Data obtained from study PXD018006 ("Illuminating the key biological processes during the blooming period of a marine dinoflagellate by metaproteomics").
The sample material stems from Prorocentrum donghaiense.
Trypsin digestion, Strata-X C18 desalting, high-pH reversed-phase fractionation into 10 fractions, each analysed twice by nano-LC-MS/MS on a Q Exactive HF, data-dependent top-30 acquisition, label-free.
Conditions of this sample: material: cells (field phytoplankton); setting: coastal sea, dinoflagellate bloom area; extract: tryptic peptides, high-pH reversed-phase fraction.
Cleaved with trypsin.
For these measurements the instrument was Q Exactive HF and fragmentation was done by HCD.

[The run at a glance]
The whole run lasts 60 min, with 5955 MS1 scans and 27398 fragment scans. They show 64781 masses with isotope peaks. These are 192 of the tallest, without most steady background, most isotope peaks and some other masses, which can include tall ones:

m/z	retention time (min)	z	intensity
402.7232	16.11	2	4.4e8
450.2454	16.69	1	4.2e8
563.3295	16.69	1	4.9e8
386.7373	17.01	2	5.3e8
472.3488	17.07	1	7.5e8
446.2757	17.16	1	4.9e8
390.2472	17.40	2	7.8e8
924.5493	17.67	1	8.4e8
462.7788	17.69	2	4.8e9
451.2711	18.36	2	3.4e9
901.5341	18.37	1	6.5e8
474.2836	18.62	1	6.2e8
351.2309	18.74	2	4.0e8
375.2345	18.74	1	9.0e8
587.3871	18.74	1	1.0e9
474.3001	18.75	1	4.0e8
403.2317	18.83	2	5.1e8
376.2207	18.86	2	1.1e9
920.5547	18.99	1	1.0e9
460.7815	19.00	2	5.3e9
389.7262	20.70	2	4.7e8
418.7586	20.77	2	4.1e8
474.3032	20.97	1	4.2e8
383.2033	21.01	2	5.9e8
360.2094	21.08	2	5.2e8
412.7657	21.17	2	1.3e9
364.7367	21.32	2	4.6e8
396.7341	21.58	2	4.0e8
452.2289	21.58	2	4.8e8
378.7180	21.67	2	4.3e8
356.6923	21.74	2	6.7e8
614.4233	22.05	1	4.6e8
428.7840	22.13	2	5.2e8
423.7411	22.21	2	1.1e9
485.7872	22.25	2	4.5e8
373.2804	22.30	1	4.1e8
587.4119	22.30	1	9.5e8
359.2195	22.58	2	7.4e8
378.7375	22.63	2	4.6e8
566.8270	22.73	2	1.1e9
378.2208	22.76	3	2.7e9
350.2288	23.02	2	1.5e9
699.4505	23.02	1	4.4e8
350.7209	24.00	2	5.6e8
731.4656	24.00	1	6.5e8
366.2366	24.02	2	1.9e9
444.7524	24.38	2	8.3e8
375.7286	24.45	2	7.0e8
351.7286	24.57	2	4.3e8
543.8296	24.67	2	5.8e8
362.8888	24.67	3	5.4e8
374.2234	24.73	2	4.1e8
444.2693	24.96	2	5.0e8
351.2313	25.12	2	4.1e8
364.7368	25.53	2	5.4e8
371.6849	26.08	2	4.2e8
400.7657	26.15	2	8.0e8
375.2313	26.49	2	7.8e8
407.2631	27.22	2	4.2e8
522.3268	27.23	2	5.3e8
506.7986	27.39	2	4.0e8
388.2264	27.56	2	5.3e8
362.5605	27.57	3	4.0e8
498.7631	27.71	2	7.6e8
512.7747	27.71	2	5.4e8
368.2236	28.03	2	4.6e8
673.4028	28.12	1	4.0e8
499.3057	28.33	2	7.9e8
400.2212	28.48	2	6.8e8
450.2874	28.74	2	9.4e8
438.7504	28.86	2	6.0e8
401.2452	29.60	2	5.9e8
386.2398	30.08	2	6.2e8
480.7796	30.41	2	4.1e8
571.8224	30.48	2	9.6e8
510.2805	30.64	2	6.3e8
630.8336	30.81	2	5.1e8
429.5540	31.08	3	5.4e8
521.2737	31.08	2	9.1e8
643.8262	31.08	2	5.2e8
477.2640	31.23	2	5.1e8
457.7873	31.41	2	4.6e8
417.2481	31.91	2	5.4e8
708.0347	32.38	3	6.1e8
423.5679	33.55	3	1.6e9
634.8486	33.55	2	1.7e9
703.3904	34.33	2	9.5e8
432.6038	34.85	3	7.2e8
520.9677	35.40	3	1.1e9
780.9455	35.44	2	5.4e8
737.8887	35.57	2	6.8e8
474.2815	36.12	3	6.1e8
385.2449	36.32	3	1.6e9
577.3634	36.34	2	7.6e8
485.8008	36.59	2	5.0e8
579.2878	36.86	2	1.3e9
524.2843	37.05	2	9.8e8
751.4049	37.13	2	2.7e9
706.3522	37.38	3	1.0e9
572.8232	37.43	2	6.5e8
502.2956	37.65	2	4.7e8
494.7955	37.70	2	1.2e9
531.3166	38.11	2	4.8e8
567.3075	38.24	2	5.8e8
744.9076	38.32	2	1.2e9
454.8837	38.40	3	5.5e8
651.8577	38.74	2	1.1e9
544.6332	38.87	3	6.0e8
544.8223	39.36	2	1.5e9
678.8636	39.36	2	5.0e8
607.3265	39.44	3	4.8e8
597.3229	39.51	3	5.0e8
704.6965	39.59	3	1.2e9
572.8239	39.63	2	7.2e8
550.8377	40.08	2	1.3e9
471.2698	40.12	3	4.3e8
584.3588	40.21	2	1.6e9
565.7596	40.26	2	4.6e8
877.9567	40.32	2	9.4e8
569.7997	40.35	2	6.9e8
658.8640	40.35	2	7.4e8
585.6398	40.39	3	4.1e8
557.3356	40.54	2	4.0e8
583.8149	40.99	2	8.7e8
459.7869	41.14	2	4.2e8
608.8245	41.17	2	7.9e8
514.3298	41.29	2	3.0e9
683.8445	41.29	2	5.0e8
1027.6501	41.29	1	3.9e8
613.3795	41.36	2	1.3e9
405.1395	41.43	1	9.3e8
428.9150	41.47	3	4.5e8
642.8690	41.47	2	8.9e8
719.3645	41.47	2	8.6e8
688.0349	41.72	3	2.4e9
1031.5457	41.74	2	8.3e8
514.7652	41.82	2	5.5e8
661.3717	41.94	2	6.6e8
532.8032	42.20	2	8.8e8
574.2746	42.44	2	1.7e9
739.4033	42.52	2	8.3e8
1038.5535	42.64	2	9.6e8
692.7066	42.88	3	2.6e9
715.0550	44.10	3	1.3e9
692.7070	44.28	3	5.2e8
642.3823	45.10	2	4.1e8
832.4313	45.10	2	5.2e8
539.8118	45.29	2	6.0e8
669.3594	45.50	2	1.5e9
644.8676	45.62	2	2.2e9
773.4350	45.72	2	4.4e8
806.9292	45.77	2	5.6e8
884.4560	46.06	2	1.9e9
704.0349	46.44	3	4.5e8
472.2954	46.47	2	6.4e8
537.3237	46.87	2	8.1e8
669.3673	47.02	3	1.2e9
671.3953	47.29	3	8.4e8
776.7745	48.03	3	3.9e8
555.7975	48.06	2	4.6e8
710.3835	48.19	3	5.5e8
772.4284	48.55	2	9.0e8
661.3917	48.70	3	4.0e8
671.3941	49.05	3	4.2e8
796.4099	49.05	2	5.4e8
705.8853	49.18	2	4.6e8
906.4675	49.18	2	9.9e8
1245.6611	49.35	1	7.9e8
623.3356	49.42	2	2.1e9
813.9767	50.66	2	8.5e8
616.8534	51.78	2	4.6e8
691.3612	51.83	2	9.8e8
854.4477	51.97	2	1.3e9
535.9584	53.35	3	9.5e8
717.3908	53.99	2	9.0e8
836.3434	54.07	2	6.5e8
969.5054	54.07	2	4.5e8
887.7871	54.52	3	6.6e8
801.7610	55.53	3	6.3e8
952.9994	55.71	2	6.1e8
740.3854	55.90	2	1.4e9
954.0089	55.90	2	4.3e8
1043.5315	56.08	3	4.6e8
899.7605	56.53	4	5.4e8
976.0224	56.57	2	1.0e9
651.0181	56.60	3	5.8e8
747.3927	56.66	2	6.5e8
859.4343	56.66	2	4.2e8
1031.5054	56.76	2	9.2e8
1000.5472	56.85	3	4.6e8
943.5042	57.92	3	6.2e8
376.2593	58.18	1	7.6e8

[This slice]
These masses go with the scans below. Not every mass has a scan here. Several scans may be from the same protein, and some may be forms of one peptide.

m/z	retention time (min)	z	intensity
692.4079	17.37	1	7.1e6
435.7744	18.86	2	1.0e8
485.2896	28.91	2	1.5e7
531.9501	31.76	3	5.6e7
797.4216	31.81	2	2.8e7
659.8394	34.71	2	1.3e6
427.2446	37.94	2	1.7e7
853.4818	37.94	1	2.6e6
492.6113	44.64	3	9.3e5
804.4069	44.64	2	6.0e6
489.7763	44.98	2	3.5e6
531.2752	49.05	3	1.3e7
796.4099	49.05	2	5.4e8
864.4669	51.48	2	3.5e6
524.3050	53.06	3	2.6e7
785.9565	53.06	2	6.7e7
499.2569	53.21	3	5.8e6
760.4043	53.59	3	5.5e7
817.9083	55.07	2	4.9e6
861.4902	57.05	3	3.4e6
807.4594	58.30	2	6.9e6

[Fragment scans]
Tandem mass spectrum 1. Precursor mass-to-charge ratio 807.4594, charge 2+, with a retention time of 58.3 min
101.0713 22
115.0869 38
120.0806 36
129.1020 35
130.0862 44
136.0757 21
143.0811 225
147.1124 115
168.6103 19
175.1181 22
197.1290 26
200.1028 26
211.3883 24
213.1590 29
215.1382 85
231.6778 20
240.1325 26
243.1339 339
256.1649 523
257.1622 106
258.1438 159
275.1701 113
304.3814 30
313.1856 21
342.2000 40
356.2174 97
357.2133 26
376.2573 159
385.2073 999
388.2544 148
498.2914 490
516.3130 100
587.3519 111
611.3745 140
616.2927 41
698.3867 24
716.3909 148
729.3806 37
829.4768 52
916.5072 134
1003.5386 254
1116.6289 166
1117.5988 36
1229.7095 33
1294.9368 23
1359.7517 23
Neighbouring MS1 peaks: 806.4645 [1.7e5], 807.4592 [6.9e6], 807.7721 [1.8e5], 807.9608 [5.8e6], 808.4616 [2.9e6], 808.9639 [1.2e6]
Annotated peaks: y1 +K (147.1124) | y2 +Q (275.1701) | y3 +I (388.2544) | y4 +Q (516.3130) | y5 +A (587.3519) | y6 +E (716.3909) | y7 +L (829.4768) | y8 +S (916.5072) | y9 +S (1003.5386) | y10 +L (1116.6289) | y11 +L (1229.7095) | b1 +[Carbamyl]-V (143.0811) | b2 +I (256.1649) | b3 +E (385.2073) | b4 +L (498.2914) | b5 +L (611.3745) | y1-H2O (129.1020) | y1-NH3 (130.0862) | y2-H2O (257.1622) | y2-NH3 (258.1438) | y6-H2O (698.3867) | a1 (115.0869) | a3 (357.2133) | int AQ (200.1028) | int IE-CO (215.1382) | int IE (243.1339) | int AQI (313.1856) | int IEL (356.2174) | imm(Q) (101.0713)
Ranked matches:
1. [Carbamyl]-VIELLSSLEAQIQK, probability 0.90
From: a variant or close relative of Uncharacterized protein (PCOR1329_LOCUS67930, A0ABN9WJC7, Prorocentrum cordatum)

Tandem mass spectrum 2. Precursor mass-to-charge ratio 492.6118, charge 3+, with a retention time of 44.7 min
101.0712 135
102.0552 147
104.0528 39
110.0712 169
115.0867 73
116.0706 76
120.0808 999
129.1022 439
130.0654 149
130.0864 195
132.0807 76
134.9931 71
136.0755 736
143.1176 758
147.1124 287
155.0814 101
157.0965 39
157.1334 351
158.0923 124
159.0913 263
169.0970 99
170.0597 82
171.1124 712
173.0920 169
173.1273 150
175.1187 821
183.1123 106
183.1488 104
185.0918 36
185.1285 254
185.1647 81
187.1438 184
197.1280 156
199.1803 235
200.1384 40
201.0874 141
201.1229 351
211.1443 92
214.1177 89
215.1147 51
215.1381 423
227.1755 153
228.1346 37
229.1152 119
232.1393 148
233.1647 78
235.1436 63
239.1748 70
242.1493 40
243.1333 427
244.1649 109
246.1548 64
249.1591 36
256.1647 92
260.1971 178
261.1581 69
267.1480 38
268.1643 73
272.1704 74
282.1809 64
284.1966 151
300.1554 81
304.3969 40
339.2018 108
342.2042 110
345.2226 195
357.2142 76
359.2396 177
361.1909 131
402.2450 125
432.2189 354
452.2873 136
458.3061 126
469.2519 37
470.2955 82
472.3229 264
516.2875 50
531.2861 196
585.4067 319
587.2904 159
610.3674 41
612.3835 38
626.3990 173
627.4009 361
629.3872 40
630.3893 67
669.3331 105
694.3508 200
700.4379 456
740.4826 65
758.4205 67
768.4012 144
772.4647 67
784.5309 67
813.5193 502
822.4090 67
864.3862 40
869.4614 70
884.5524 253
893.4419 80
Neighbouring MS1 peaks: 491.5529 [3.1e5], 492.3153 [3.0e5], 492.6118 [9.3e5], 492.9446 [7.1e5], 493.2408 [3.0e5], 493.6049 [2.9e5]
Annotated peaks: y1 +R (175.1187) | y4 +AAD (432.2189) | y5 +V (531.2861) | y6 +Y (694.3508) | y7 +Q (822.4090) | y8 +A (893.4419) | b2 +IA (185.1285) | b3 +A (256.1647) | b5 +IT (470.2955) | y1-NH3 (158.0923) | b5-H2O (452.2873) | a2 (157.1334) | int VAA (242.1493) | int AAIT (357.2142) | imm(Q) (101.0712) | imm(Y) (136.0755)
Ranked matches:
1. IAAITLAQYVAADR, probability 0.95
From: ATP-dependent RNA helicase (PCOR1329_LOCUS46736, A0ABN9UAH9, Prorocentrum cordatum)

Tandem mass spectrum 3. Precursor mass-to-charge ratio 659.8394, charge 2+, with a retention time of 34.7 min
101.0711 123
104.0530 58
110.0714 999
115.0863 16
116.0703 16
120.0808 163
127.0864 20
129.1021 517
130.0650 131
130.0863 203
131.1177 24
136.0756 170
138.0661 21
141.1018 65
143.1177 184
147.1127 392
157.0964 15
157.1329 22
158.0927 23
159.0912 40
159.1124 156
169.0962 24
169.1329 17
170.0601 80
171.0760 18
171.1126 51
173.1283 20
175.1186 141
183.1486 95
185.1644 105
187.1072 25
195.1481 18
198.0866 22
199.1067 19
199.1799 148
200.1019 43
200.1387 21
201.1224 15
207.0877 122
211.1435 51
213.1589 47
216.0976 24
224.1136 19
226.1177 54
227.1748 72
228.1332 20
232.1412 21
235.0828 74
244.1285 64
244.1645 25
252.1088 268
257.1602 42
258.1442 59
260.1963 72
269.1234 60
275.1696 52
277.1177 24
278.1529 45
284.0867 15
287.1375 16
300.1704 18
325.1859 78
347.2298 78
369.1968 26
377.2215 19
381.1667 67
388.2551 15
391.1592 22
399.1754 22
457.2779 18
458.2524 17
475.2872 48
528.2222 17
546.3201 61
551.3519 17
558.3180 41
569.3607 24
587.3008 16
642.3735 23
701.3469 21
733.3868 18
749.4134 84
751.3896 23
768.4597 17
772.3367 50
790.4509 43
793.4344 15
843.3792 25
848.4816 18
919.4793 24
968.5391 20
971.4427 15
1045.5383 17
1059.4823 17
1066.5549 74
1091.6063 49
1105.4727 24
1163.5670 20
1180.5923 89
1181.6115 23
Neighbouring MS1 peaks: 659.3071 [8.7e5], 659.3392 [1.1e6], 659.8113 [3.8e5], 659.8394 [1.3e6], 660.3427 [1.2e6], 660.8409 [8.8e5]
Annotated peaks: y1 +K (147.1127) | y2 +L (260.1963) | y3 +S (347.2298) | y4 +Q (475.2872) | y5 +A (546.3201) | y7 +ML (790.4509) | y8 +E (919.4793) | y9 +F (1066.5549) | y10 +N (1180.5923) | b2 +HN (252.1088) | b3 +F (399.1754) | b4 +E (528.2222) | b6 +ML (772.3367) | b7 +A (843.3792) | b8 +Q (971.4427) | y1-H2O (129.1021) | y1-NH3 (130.0863) | y4-H2O (457.2779) | y4-NH3 (458.2524) | y6-NH3 (642.3735) | y10-NH3 (1163.5670) | b2-NH3 (235.0828) | b3-H2O (381.1667) | a2 (224.1136) | int SL-CO (173.1283) | int QS-H2O (198.0866) | int AQ (200.1019) | int SL (201.1224) | int QS (216.0976) | int FE (277.1177) | int NFE (391.1592) | imm(Q) (101.0711) | imm(M) (104.0530) | imm(H) (110.0714) | imm(F) (120.0808)
Ranked matches:
1. HNFEMLAQSLK at M+1, probability 0.99
From: Uncharacterized protein (PCOR1329_LOCUS67930, A0ABN9WJC7, Prorocentrum cordatum)

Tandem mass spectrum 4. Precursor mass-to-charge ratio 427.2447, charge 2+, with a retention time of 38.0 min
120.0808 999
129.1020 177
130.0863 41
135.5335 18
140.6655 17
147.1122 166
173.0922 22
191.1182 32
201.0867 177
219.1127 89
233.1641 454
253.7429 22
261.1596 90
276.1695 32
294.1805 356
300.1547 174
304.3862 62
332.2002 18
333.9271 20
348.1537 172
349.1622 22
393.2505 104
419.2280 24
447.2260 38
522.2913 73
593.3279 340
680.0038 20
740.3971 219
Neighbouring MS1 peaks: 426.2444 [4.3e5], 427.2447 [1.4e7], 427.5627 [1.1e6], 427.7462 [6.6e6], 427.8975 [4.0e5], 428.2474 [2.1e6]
Annotated peaks: y1 +K (147.1122) | y2 +F (294.1805) | y3 +V (393.2505) | y4 +E (522.2913) | y5 +A (593.3279) | y6 +F (740.3971) | b2 +LF (261.1596) | b3 +A (332.2002) | y1-H2O (129.1020) | y1-NH3 (130.0863) | y2-H2O (276.1695) | a2 (233.1641) | int AE-CO (173.0922) | int FA-CO (191.1182) | int AE (201.0867) | int FA (219.1127) | int AEV (300.1547) | int FAE (348.1537) | int FAEV (447.2260) | imm(F) (120.0808)
Ranked matches:
1. LFAEVFK, probability 0.99
From: WGR domain-containing protein (PCOR1329_LOCUS64680, A0ABN9W799, Prorocentrum cordatum)

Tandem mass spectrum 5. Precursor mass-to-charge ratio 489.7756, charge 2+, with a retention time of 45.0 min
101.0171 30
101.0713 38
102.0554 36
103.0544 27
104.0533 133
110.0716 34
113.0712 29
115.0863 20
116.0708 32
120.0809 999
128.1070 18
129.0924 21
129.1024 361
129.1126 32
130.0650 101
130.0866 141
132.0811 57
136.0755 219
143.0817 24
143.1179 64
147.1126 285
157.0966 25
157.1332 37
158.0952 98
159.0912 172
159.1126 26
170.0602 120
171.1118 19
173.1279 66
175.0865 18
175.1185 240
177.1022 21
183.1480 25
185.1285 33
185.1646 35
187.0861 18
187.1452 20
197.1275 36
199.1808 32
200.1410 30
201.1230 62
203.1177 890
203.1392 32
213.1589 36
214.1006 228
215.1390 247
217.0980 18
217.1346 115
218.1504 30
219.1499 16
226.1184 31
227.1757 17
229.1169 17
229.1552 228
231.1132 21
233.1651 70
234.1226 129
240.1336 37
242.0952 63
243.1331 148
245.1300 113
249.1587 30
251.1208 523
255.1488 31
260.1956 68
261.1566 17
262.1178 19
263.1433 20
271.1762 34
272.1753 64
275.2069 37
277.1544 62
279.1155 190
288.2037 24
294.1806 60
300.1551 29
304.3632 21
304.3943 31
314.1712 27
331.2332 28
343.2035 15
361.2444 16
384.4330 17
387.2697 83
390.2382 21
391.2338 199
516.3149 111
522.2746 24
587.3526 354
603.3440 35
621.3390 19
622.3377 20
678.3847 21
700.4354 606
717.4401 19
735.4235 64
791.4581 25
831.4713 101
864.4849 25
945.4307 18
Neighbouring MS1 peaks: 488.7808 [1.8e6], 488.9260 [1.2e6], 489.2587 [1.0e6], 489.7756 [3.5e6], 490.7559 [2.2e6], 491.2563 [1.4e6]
Annotated peaks: y1 +R (175.1185) | y2 +L (288.2037) | y3 +V (387.2697) | y4 +E (516.3149) | y5 +A (587.3526) | y5 2+ (294.1806) | y6 +L (700.4354) | y7 +M (831.4713) | b2 +FM (279.1155) | y1-NH3 (158.0952) | y2-NH3 (271.1762) | a2 (251.1208) | int AEV (300.1551) | int LAE (314.1712) | imm(E) (102.0554) | imm(M) (104.0533) | imm(F) (120.0809) | imm(R) (129.1126)
Ranked matches:
1. FMLAEVLR, probability 0.99
From: Methyltransferase type 11 domain-containing protein (PCOR1329_LOCUS63368, A0ABN9W282, Prorocentrum cordatum)

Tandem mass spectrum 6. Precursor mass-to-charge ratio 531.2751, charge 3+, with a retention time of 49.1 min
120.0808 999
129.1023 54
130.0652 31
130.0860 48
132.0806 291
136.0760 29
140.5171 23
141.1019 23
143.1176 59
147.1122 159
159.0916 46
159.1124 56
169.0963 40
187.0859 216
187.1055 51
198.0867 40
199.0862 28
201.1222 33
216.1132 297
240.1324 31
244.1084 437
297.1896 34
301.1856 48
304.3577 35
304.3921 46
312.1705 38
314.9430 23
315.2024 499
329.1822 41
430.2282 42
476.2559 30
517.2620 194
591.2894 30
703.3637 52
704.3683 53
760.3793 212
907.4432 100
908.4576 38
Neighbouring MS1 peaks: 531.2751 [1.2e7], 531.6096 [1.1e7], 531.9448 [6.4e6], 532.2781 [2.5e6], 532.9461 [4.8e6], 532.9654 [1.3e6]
Annotated peaks: y1 +K (147.1122) | y3 +PA (315.2024) | y4 +D (430.2282) | y5 +S (517.2620) | y7 +SV (703.3637) | y8 +G (760.3793) | y9 +F (907.4432) | b2 +GW (244.1084) | y1-H2O (129.1023) | y1-NH3 (130.0860) | y2-NH3 (201.1222) | y3-H2O (297.1896) | a2 (216.1132) | int PA-CO (141.1019) | int SV-CO (159.1124) | int PA (169.0963) | int SV (187.1055) | int LGTG (329.1822) | imm(F) (120.0808) | imm(W) (159.0916)
Ranked matches:
1. GWLGTGIFGSVSDPAK, probability 0.99
From: Uncharacterized protein (PCOR1329_LOCUS16203, A0ABN9QZ43, Prorocentrum cordatum)

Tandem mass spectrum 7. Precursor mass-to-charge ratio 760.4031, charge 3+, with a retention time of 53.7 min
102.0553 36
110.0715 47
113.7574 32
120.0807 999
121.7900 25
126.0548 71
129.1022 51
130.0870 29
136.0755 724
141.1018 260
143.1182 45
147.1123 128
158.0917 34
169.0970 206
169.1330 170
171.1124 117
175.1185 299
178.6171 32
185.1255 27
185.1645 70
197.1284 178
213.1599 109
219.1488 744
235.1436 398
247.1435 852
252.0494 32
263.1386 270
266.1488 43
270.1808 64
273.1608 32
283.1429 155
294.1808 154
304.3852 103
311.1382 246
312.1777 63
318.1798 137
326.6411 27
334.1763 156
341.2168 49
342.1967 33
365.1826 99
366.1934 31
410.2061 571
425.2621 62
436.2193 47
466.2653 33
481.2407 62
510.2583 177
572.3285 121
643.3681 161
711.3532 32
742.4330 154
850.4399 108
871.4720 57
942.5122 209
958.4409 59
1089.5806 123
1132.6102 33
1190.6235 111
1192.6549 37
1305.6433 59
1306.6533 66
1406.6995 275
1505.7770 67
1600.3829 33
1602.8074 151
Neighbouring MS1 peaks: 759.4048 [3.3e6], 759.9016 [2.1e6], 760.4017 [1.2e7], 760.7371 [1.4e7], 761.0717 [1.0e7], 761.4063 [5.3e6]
Annotated peaks: y1 +R (175.1185) | y2 +H (312.1777) | y3 +L (425.2621) | y4 +F (572.3285) | y5 +A (643.3681) | y6 +V (742.4330) | y7 +E (871.4720) | y8 +A (942.5122) | y11 +DTF (1305.6433) | y12 +T (1406.6995) | y13 +V (1505.7770) | y14 +P (1602.8074) | y15 2+ +P (850.4399) | b2 +VF (247.1435) | b3 +Y (410.2061) | b11 (1190.6235) | y1-NH3 (158.0917) | a2 (219.1488) | int AP-CO (141.1018) | int VA-CO (143.1182) | int AP (169.0970) | int PV-CO (169.1330) | int VA (171.1124) | int PV (197.1284) | int YV-CO (235.1436) | int YV (263.1386) | int APP (266.1488) | int FY-CO (283.1429) | int PPV (294.1808) | int FY (311.1382) | int VAF (318.1798) | int YVA (334.1763) | int FYVA (481.2407) | imm(E) (102.0553) | imm(H) (110.0715) | imm(F) (120.0807) | imm(Y) (136.0755) | y11 M+1 (1306.6533)
Ranked matches:
1. VFYVAPPVTDTFAEVAFLHR, probability 0.99
From: MBL fold metallo-hydrolase (PCOR1329_LOCUS74747, A0ABN9X9P5, Prorocentrum cordatum)

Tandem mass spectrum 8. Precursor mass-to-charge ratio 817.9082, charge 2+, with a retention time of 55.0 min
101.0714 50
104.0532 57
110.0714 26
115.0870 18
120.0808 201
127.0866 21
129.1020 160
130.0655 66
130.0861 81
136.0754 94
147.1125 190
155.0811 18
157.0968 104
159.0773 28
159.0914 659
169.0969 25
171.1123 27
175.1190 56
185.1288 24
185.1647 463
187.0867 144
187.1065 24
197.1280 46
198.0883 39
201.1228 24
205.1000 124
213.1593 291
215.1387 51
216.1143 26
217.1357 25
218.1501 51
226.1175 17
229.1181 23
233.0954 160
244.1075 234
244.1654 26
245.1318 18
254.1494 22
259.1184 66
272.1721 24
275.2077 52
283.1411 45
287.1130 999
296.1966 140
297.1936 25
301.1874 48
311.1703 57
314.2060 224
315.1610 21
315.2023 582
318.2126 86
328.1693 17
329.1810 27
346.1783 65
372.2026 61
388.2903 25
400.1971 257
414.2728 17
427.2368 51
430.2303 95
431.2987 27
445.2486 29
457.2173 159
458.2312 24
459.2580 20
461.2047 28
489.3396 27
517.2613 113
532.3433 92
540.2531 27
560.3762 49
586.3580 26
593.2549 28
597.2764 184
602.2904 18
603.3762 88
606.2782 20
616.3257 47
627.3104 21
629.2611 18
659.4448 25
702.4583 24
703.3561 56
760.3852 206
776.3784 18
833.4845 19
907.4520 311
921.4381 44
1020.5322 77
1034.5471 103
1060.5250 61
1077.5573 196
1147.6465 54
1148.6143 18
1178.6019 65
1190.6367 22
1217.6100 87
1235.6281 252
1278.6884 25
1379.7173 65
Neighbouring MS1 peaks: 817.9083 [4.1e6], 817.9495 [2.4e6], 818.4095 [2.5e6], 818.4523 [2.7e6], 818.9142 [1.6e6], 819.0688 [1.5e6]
Compared with scan 6, this peptide measures about 43.00 Da heavier. Shared peaks include that scan's y1, y3, y4, y5, y7, y8 and y9. Shifted by that mass: that scan's b2 to 287.1130.
Annotated peaks: y1 +K (147.1125) | y2 +A (218.1501) | y3 +P (315.2023) | y4 +D (430.2303) | y5 +S (517.2613) | y6 +V (616.3257) | y7 +S (703.3561) | y8 +G (760.3852) | y9 +F (907.4520) | y10 +I (1020.5322) | y11 +G (1077.5573) | y12 +T (1178.6019) | y13 +G (1235.6281) | b2 +[Carbamyl]-GW (287.1130) | b3 +L (400.1971) | b4 +G (457.2173) | y1-H2O (129.1020) | y1-NH3 (130.0861) | y2-NH3 (201.1228) | y3-H2O (297.1936) | y11-NH3 (1060.5250) | y13-H2O (1217.6100) | b5-H2O (540.2531) | b6-H2O (597.2764) | a2 (259.1184) | a3 (372.2026) | int GT (159.0773) | int PA (169.0969) | int LG (171.1123) | int SV (187.1065) | int LGTG (329.1810) | imm(F) (120.0808) | imm(W) (159.0914)
Ranked matches:
1. [Carbamyl]-GWLGTGIFGSVSDPAK, probability 0.90
From: Uncharacterized protein (PCOR1329_LOCUS16203, A0ABN9QZ43, Prorocentrum cordatum)

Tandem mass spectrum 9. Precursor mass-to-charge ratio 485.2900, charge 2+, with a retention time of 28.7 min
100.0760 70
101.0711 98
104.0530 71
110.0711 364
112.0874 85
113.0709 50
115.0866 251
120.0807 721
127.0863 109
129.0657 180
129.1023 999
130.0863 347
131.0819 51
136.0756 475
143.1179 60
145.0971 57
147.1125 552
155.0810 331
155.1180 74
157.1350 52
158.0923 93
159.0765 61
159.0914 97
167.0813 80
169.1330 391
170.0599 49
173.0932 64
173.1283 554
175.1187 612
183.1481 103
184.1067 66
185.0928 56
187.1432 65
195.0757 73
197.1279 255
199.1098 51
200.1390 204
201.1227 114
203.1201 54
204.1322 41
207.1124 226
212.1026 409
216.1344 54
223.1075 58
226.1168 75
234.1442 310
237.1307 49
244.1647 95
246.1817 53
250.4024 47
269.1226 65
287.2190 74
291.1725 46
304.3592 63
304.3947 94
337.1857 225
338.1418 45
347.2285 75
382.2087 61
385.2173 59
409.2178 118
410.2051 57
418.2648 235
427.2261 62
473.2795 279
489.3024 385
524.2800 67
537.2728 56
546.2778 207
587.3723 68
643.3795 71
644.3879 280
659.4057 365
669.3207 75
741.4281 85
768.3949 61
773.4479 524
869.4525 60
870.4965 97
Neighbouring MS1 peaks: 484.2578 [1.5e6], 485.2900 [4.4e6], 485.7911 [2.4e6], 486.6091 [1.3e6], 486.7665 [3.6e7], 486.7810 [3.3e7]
Annotated peaks: y1 +K (147.1125) | y2 +S (234.1442) | y3 +L (347.2285) | y4 +A (418.2648) | y5 +A (489.3024) | y7 +GL (659.4057) | y8 +N (773.4479) | y9 +P (870.4965) | b2 +VP (197.1279) | y1-H2O (129.1023) | y1-NH3 (130.0863) | y2-H2O (216.1344) | a2 (169.1330) | int PNG (269.1226) | int PNGL (382.2087) | int PNGLAA (524.2800)
Ranked matches:
1. VPNGLAALSK, probability 0.50
2. VPNGLAAISK, probability 0.50
Mass alone cannot separate the I and L versions.
From: Uncharacterized protein (PCOR1329_LOCUS16203, A0ABN9QZ43, Prorocentrum cordatum)

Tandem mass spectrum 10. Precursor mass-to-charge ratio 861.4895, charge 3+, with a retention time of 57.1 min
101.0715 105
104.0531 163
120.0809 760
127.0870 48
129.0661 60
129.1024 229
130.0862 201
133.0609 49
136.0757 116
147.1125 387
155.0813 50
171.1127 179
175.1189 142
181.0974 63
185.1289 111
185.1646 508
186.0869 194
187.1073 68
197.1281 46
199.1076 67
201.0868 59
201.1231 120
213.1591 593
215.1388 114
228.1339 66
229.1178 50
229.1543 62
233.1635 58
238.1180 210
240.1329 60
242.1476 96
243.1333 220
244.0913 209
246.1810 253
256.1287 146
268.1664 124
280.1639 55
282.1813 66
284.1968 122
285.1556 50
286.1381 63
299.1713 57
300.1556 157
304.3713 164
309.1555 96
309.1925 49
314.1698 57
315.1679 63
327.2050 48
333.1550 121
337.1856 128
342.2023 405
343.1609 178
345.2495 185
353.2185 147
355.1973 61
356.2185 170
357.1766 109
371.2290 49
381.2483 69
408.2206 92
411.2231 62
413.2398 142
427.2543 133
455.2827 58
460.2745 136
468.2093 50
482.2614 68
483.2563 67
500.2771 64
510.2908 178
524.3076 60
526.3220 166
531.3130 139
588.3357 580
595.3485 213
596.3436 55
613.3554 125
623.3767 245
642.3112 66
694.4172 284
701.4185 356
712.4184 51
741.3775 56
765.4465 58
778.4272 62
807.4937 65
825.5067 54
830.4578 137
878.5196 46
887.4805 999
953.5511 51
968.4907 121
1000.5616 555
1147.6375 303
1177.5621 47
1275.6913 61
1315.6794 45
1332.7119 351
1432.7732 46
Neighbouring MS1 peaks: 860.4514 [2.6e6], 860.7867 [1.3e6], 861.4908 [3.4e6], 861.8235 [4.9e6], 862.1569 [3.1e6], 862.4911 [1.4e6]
Annotated peaks: y1 +K (147.1125) | y2 +V (246.1810) | y3 +V (345.2495) | y4 +D (460.2745) | y5 +A (531.3130) | y6 +G (588.3357) | y7 +L (701.4185) | y8 +E (830.4578) | y9 +G (887.4805) | y10 +L (1000.5616) | y11 +F (1147.6375) | y12 +Q (1275.6913) | y13 +G (1332.7119) | b2 +VL (213.1591) | b3 +E (342.2023) | b4 +L (455.2827) | b5 +A (526.3220) | b6 +S (613.3554) | b7 +V (712.4184) | b8 +L (825.5067) | y1-H2O (129.1024) | y1-NH3 (130.0862) | y2-NH3 (229.1543) | y13-NH3 (1315.6794) | b6-H2O (595.3485) | b7-H2O (694.4172) | b8-H2O (807.4937) | a2 (185.1646) | int GP-CO (127.0870) | int AG (129.0661) | int GP (155.0813) | int LG (171.1127) | int PT-H2O (181.0974) | int LA (185.1289) | int GQ (186.0869) | int SV (187.1073) | int PT (199.1076) | int TV (201.1231) | int LE-CO (215.1388) | int GPT-H2O (238.1180) | int LAG (242.1476) | int LE (243.1333) | int GAD (244.0913) | int GPT (256.1287) | int VLA (284.1968) | int VGQ (285.1556) | int ADV (286.1381) | int LGE (300.1556) | int ELA (314.1698) | int GQF (333.1550) | int GADV (343.1609) | int GPTV (355.1973) | int LEL (356.2185) | int GELG (357.1766) | int LASV (371.2290) | int LGEL (413.2398) | int LELA (427.2543) | int PTVGQ (483.2563) | imm(Q) (101.0715) | imm(F) (120.0809)
Ranked matches:
1. VLELASVLAGPTVGQFLGELGADVVK, probability 0.99
From: Formyl-CoA transferase (PCOR1329_LOCUS82748, A0ABN9Y5N3, Prorocentrum cordatum)

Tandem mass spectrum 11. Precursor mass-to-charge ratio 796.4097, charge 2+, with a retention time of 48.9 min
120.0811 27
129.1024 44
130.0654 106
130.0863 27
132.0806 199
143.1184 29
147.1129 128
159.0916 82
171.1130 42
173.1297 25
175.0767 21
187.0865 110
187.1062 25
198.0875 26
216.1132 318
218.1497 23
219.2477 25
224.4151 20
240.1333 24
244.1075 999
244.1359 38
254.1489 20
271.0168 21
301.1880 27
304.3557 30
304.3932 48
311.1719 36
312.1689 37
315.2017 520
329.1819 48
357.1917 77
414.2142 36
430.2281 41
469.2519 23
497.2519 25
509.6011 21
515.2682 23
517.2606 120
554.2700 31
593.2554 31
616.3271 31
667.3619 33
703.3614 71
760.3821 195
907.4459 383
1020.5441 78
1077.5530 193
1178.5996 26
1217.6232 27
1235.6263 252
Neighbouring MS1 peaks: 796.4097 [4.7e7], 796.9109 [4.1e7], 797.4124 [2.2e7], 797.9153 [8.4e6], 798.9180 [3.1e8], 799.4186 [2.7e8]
The same neutral mass as scan 6, at another charge and at about the same time. The peaks in common include scan 6's b2, y1, y3, y4, y5, y7, y8 and y9.
Annotated peaks: y1 +K (147.1129) | y2 +A (218.1497) | y3 +P (315.2017) | y4 +D (430.2281) | y5 +S (517.2606) | y6 +V (616.3271) | y7 +S (703.3614) | y8 +G (760.3821) | y9 +F (907.4459) | y10 +I (1020.5441) | y11 +G (1077.5530) | y12 +T (1178.5996) | y13 +G (1235.6263) | b2 +GW (244.1075) | b3 +L (357.1917) | b4 +G (414.2142) | y1-H2O (129.1024) | y1-NH3 (130.0863) | y13-H2O (1217.6232) | b5-H2O (497.2519) | b6-H2O (554.2700) | b7-H2O (667.3619) | a2 (216.1132) | int LG-CO (143.1184) | int LG (171.1130) | int SV (187.1062) | int LGTG (329.1819) | imm(F) (120.0811) | imm(W) (159.0916)
Ranked matches:
1. GWLGTGIFGSVSDPAK, probability 0.99
From: Uncharacterized protein (PCOR1329_LOCUS16203, A0ABN9QZ43, Prorocentrum cordatum)

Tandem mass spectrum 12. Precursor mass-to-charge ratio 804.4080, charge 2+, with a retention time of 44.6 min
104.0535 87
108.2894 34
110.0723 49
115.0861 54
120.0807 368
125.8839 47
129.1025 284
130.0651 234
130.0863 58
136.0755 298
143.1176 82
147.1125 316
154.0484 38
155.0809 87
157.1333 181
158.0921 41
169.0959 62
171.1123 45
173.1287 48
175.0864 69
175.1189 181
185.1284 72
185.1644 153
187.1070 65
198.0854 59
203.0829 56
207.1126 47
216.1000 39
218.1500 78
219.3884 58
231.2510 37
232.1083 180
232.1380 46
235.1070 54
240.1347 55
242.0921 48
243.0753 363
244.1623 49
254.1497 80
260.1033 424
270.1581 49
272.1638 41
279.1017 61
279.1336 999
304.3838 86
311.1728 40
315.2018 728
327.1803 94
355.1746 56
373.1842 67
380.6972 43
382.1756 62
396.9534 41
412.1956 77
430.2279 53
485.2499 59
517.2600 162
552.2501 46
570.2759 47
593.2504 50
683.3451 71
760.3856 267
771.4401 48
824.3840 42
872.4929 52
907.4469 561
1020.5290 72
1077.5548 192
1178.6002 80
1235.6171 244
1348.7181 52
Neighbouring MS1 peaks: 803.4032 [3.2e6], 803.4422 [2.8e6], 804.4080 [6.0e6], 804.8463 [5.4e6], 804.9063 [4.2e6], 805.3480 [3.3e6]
Compared with scan 11, this peptide measures about 16.00 Da heavier. The peaks in common include scan 11's y3, y4, y5, y8, y9, y10, y11 and y13. Moved by the same mass: that scan's b2 to 260.1033, b3 to 373.1842.
Annotated peaks: y1 +K (147.1125) | y2 +A (218.1500) | y3 +P (315.2018) | y4 +D (430.2279) | y5 +S (517.2600) | y8 +GSV (760.3856) | y8 2+ (380.6972) | y9 +F (907.4469) | y10 +I (1020.5290) | y11 +G (1077.5548) | y13 +GT (1235.6171) | y14 +L (1348.7181) | b2 +GW[Oxidation] (260.1033) | b3 +L (373.1842) | b12 (1178.6002) | y1-H2O (129.1025) | y1-NH3 (130.0863) | b2-H2O (242.0921) | b3-H2O (355.1746) | b4-H2O (412.1956) | b6-H2O (570.2759) | b7-H2O (683.3451) | a2 (232.1083) | int LG-CO (143.1176) | int PA (169.0959) | int LG (171.1123) | int SV (187.1070) | imm(F) (120.0807)
Ranked matches:
1. GW[Oxidation]LGTGIFGSVSDPAK, probability 0.75
2. anything else, probability 0.25
From: Uncharacterized protein (PCOR1329_LOCUS16203, A0ABN9QZ43, Prorocentrum cordatum), if the peptide is right

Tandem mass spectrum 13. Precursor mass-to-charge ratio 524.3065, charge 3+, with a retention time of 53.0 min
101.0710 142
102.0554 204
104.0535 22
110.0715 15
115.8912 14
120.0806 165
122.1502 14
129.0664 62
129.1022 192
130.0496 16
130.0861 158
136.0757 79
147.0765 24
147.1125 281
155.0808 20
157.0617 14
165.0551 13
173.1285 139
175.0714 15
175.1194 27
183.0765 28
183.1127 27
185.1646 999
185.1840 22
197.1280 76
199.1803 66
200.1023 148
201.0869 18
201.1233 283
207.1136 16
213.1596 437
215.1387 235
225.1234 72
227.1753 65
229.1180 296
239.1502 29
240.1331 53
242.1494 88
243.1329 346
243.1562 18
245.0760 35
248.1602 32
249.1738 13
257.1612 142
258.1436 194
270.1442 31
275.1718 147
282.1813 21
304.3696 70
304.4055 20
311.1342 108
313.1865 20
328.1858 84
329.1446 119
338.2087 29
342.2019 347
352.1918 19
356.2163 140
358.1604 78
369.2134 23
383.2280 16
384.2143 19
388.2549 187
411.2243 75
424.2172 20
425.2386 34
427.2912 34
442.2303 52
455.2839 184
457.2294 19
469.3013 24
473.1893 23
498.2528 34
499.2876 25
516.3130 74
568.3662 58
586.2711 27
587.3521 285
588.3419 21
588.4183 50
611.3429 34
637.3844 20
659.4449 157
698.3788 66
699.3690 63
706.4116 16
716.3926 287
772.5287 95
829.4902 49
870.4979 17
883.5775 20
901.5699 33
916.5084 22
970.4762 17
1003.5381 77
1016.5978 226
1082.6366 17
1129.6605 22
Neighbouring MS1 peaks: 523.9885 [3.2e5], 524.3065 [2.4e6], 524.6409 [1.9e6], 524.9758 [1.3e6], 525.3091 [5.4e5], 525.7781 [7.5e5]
Relative to scan 1, the neutral mass is about 43.01 Da lighter. Recurring here: that scan's y1, y2, y3, y4, y5, y6, y8 and y9. Shifted by that mass: that scan's b2 to 213.1596, b3 to 342.2019, b4 to 455.2839, b5 to 568.3662.
Annotated peaks: y1 +K (147.1125) | y2 +Q (275.1718) | y3 +I (388.2549) | y4 +Q (516.3130) | y5 +A (587.3521) | y6 +E (716.3926) | y8 +SL (916.5084) | y9 +S (1003.5381) | b2 +VI (213.1596) | b3 +E (342.2019) | b4 +L (455.2839) | b5 +L (568.3662) | y1-H2O (129.1022) | y1-NH3 (130.0861) | y2-H2O (257.1612) | y2-NH3 (258.1436) | y4-NH3 (499.2876) | y6-H2O (698.3788) | y6-NH3 (699.3690) | b6-H2O (637.3844) | a2 (185.1646) | a4 (427.2912) | int SS-CO (147.0765) | int SS-H2O (157.0617) | int LS-CO (173.1285) | int SS (175.0714) | int EA-H2O (183.0765) | int LS-H2O (183.1127) | int LL-CO (199.1803) | int AQ (200.1023) | int EA (201.0869) | int LS (201.1233) | int IE-CO (215.1387) | int IE-H2O (225.1234) | int LL (227.1753) | int QI (242.1494) | int IE (243.1329) | int EAQ-H2O (311.1342) | int AQI (313.1865) | int EAQ (329.1446) | int IEL-H2O (338.2087) | int IEL (356.2163) | int LEAQ (442.2303) | int IELL (469.3013) | imm(Q) (101.0710) | imm(E) (102.0554)
Ranked matches:
1. VIELLSSLEAQIQK, probability 0.99
From: a variant or close relative of Uncharacterized protein (PCOR1329_LOCUS67930, A0ABN9WJC7, Prorocentrum cordatum)

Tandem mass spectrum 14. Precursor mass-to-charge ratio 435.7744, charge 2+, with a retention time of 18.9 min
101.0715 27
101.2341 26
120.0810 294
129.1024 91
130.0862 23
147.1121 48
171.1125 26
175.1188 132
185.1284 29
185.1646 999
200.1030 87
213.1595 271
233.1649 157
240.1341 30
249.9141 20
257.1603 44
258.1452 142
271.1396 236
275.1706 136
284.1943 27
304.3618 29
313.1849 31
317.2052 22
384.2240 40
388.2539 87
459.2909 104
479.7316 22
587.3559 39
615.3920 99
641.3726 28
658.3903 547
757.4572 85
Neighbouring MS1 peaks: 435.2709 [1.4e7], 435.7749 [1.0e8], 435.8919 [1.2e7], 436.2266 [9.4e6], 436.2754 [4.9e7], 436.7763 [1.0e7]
Annotated peaks: y1 +K (147.1121) | y2 +Q (275.1706) | y3 +L (388.2539) | y4 +A (459.2909) | y5 +Q (587.3559) | y6 +A (658.3903) | y7 +V (757.4572) | b2 +LV (213.1595) | b3 +A (284.1943) | y1-H2O (129.1024) | y1-NH3 (130.0862) | y2-H2O (257.1603) | y2-NH3 (258.1452) | a2 (185.1646) | int VA (171.1125) | int AL (185.1284) | int AQ (200.1030) | int AQA (271.1396) | int QAL (313.1849) | int AQAL (384.2240) | imm(Q) (101.0715)
Ranked matches:
1. LVAQALQK, probability 0.99
From: Uncharacterized protein (PCOR1329_LOCUS62500, A0ABN9VYX9, Prorocentrum cordatum)

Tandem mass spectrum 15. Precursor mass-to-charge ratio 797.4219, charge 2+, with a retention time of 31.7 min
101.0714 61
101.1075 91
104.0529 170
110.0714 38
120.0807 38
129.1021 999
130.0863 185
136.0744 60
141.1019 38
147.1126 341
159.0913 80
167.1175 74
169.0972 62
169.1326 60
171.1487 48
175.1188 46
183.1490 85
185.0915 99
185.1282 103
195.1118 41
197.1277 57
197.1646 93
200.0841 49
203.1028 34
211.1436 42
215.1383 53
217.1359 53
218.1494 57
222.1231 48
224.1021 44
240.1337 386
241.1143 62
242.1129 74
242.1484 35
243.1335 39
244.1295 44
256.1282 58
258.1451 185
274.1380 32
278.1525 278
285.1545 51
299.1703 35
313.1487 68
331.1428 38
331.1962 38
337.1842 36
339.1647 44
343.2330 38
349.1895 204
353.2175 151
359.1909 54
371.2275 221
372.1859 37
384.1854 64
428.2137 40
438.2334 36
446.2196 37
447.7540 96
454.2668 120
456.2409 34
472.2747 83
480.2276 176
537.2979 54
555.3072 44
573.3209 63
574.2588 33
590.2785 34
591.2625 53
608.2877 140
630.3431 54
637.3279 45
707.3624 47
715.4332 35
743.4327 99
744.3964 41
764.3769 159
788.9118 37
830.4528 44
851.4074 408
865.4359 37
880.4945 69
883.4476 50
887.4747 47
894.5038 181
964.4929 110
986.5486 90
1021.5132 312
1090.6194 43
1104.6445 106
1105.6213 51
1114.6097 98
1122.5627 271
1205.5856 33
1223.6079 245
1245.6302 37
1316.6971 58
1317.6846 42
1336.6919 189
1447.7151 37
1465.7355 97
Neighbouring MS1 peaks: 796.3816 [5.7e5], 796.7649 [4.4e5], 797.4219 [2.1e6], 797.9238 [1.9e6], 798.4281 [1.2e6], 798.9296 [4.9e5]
Annotated peaks: y1 +K (147.1126) | y2 +M (278.1525) | y3 +A (349.1895) | y11 (1122.5627) | y12 +T (1223.6079) | y13 +L (1336.6919) | y14 +E (1465.7355) | b2 +KE (258.1451) | b3 +L (371.2275) | b4 +T (472.2747) | b14 (1447.7151) | y1-H2O (129.1021) | y1-NH3 (130.0863) | b2-H2O (240.1337) | b2-NH3 (241.1143) | b3-H2O (353.2175) | b4-H2O (454.2668) | a1 (101.1075) | a3 (343.2330) | parent-NH3 2+ (788.9118) | int SGV (244.1295) | int GVQ (285.1545) | int SGVQ (372.1859) | imm(Q) (101.0714) | imm(M) (104.0529)
Ranked matches:
1. KELTMGISGVQTAMK, probability 0.99
From: a variant or close relative of Uncharacterized protein (PCOR1329_LOCUS67930, A0ABN9WJC7, Prorocentrum cordatum)

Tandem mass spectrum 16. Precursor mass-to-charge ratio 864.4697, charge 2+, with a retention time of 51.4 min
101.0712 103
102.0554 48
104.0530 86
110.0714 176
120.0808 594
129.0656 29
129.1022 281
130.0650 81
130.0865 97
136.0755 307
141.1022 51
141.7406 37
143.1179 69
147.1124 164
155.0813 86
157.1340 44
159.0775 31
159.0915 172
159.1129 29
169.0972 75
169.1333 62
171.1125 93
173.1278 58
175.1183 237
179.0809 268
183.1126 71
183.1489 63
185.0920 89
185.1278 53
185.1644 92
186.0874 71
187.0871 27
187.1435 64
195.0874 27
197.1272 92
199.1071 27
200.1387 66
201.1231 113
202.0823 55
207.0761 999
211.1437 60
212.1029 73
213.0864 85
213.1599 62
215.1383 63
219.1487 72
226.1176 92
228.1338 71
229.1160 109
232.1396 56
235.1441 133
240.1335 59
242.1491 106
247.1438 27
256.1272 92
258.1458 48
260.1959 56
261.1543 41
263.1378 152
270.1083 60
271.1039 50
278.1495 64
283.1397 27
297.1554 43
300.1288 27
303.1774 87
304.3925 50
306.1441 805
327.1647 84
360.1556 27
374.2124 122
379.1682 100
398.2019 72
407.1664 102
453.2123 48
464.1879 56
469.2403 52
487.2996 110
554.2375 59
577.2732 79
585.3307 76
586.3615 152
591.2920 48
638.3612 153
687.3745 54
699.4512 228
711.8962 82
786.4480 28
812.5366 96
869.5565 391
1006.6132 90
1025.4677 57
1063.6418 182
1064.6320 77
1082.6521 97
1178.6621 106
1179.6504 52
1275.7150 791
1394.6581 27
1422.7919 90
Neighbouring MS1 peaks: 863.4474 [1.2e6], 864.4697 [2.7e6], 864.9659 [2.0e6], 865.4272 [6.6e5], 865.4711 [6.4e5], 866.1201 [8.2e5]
Annotated peaks: y1 +R (175.1183) | y2 +G (232.1396) | y3 +A (303.1774) | y4 +A (374.2124) | y5 +L (487.2996) | y6 +V (586.3615) | y7 +I (699.4512) | y8 +I (812.5366) | y9 +G (869.5565) | y10 +H (1006.6132) | y11 +G (1063.6418) | y12 +D (1178.6621) | y13 +P (1275.7150) | y13 2+ (638.3612) | y14 +F (1422.7919) | y14 2+ (711.8962) | b1 +[Carbamyl]-Y (207.0761) | b2 +V (306.1441) | b3 +F (453.2123) | a1 (179.0809) | a2 (278.1495) | int AG-CO (101.0712) | int AG (129.0656) | int GI-CO (143.1179) | int LA-CO (157.1340) | int GI (171.1125) | int PD-CO (185.0920) | int LA (185.1278) | int IV-CO (185.1644) | int GH (195.0874) | int PD (213.0864) | int IV (213.1599) | int VF-CO (219.1487) | int VF (247.1438) | int PDG (270.1083) | int FPD (360.1556) | int PDGH (407.1664) | int PDGHG (464.1879) | int PDGHGI (577.2732) | imm(H) (110.0714) | imm(F) (120.0808) | imm(Y) (136.0755)
Ranked matches:
1. [Carbamyl]-YVFPDGHGIIVLAAGR, probability 0.90
From: Adenosylhomocysteinase (PCOR1329_LOCUS9639, A0ABN9Q852, Prorocentrum cordatum)

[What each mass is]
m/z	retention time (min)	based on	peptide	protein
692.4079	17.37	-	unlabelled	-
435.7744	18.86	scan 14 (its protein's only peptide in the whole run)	LVAQALQK	Uncharacterized protein (A0ABN9VYX9) (rests on one peptide)
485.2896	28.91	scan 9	VPNGLAALSK (I or L uncertain)	Uncharacterized protein (A0ABN9QZ43)
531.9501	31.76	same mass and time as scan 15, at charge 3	KELTMGISGVQTAMK	a variant or close relative of Uncharacterized protein (A0ABN9WJC7)
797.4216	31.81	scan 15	KELTMGISGVQTAMK	a variant or close relative of Uncharacterized protein (A0ABN9WJC7)
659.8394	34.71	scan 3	HNFEMLAQSLK at M+1	Uncharacterized protein (A0ABN9WJC7)
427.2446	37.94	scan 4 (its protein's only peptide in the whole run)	LFAEVFK	WGR domain-containing protein (A0ABN9W799) (rests on one peptide)
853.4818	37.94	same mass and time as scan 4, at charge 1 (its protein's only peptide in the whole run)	LFAEVFK	WGR domain-containing protein (A0ABN9W799) (rests on one peptide)
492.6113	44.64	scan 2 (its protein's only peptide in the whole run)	IAAITLAQYVAADR	ATP-dependent RNA helicase (A0ABN9UAH9) (rests on one peptide)
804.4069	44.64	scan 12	GW[Oxidation]LGTGIFGSVSDPAK (uncertain)	Uncharacterized protein (A0ABN9QZ43), if the peptide is right
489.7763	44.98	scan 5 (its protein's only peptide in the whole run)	FMLAEVLR	Methyltransferase type 11 domain-containing protein (A0ABN9W282) (rests on one peptide)
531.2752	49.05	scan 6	GWLGTGIFGSVSDPAK	Uncharacterized protein (A0ABN9QZ43)
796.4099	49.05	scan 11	GWLGTGIFGSVSDPAK	Uncharacterized protein (A0ABN9QZ43)
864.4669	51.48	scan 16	[Carbamyl]-YVFPDGHGIIVLAAGR	Adenosylhomocysteinase (A0ABN9Q852)
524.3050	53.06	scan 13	VIELLSSLEAQIQK	a variant or close relative of Uncharacterized protein (A0ABN9WJC7)
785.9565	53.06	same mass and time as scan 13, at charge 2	VIELLSSLEAQIQK	a variant or close relative of Uncharacterized protein (A0ABN9WJC7)
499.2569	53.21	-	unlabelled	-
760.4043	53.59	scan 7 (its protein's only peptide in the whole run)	VFYVAPPVTDTFAEVAFLHR	MBL fold metallo-hydrolase (A0ABN9X9P5) (rests on one peptide)
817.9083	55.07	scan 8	[Carbamyl]-GWLGTGIFGSVSDPAK	Uncharacterized protein (A0ABN9QZ43)
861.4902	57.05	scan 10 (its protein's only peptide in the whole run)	VLELASVLAGPTVGQFLGELGADVVK	Formyl-CoA transferase (A0ABN9Y5N3) (rests on one peptide)
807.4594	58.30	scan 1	[Carbamyl]-VIELLSSLEAQIQK	a variant or close relative of Uncharacterized protein (A0ABN9WJC7)

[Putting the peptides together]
- Scans 1, 3, 13 and 15: 3 peptides of Uncharacterized protein (PCOR1329_LOCUS67930, A0ABN9WJC7, Prorocentrum cordatum) or of its close relatives.
- Scans 6, 8, 9 and 11: 2 peptides of Uncharacterized protein (PCOR1329_LOCUS16203, A0ABN9QZ43, Prorocentrum cordatum). These scans cover residues 1052-1061 and 1094-1109 of its 1681 residues. Scan 12 may belong here too.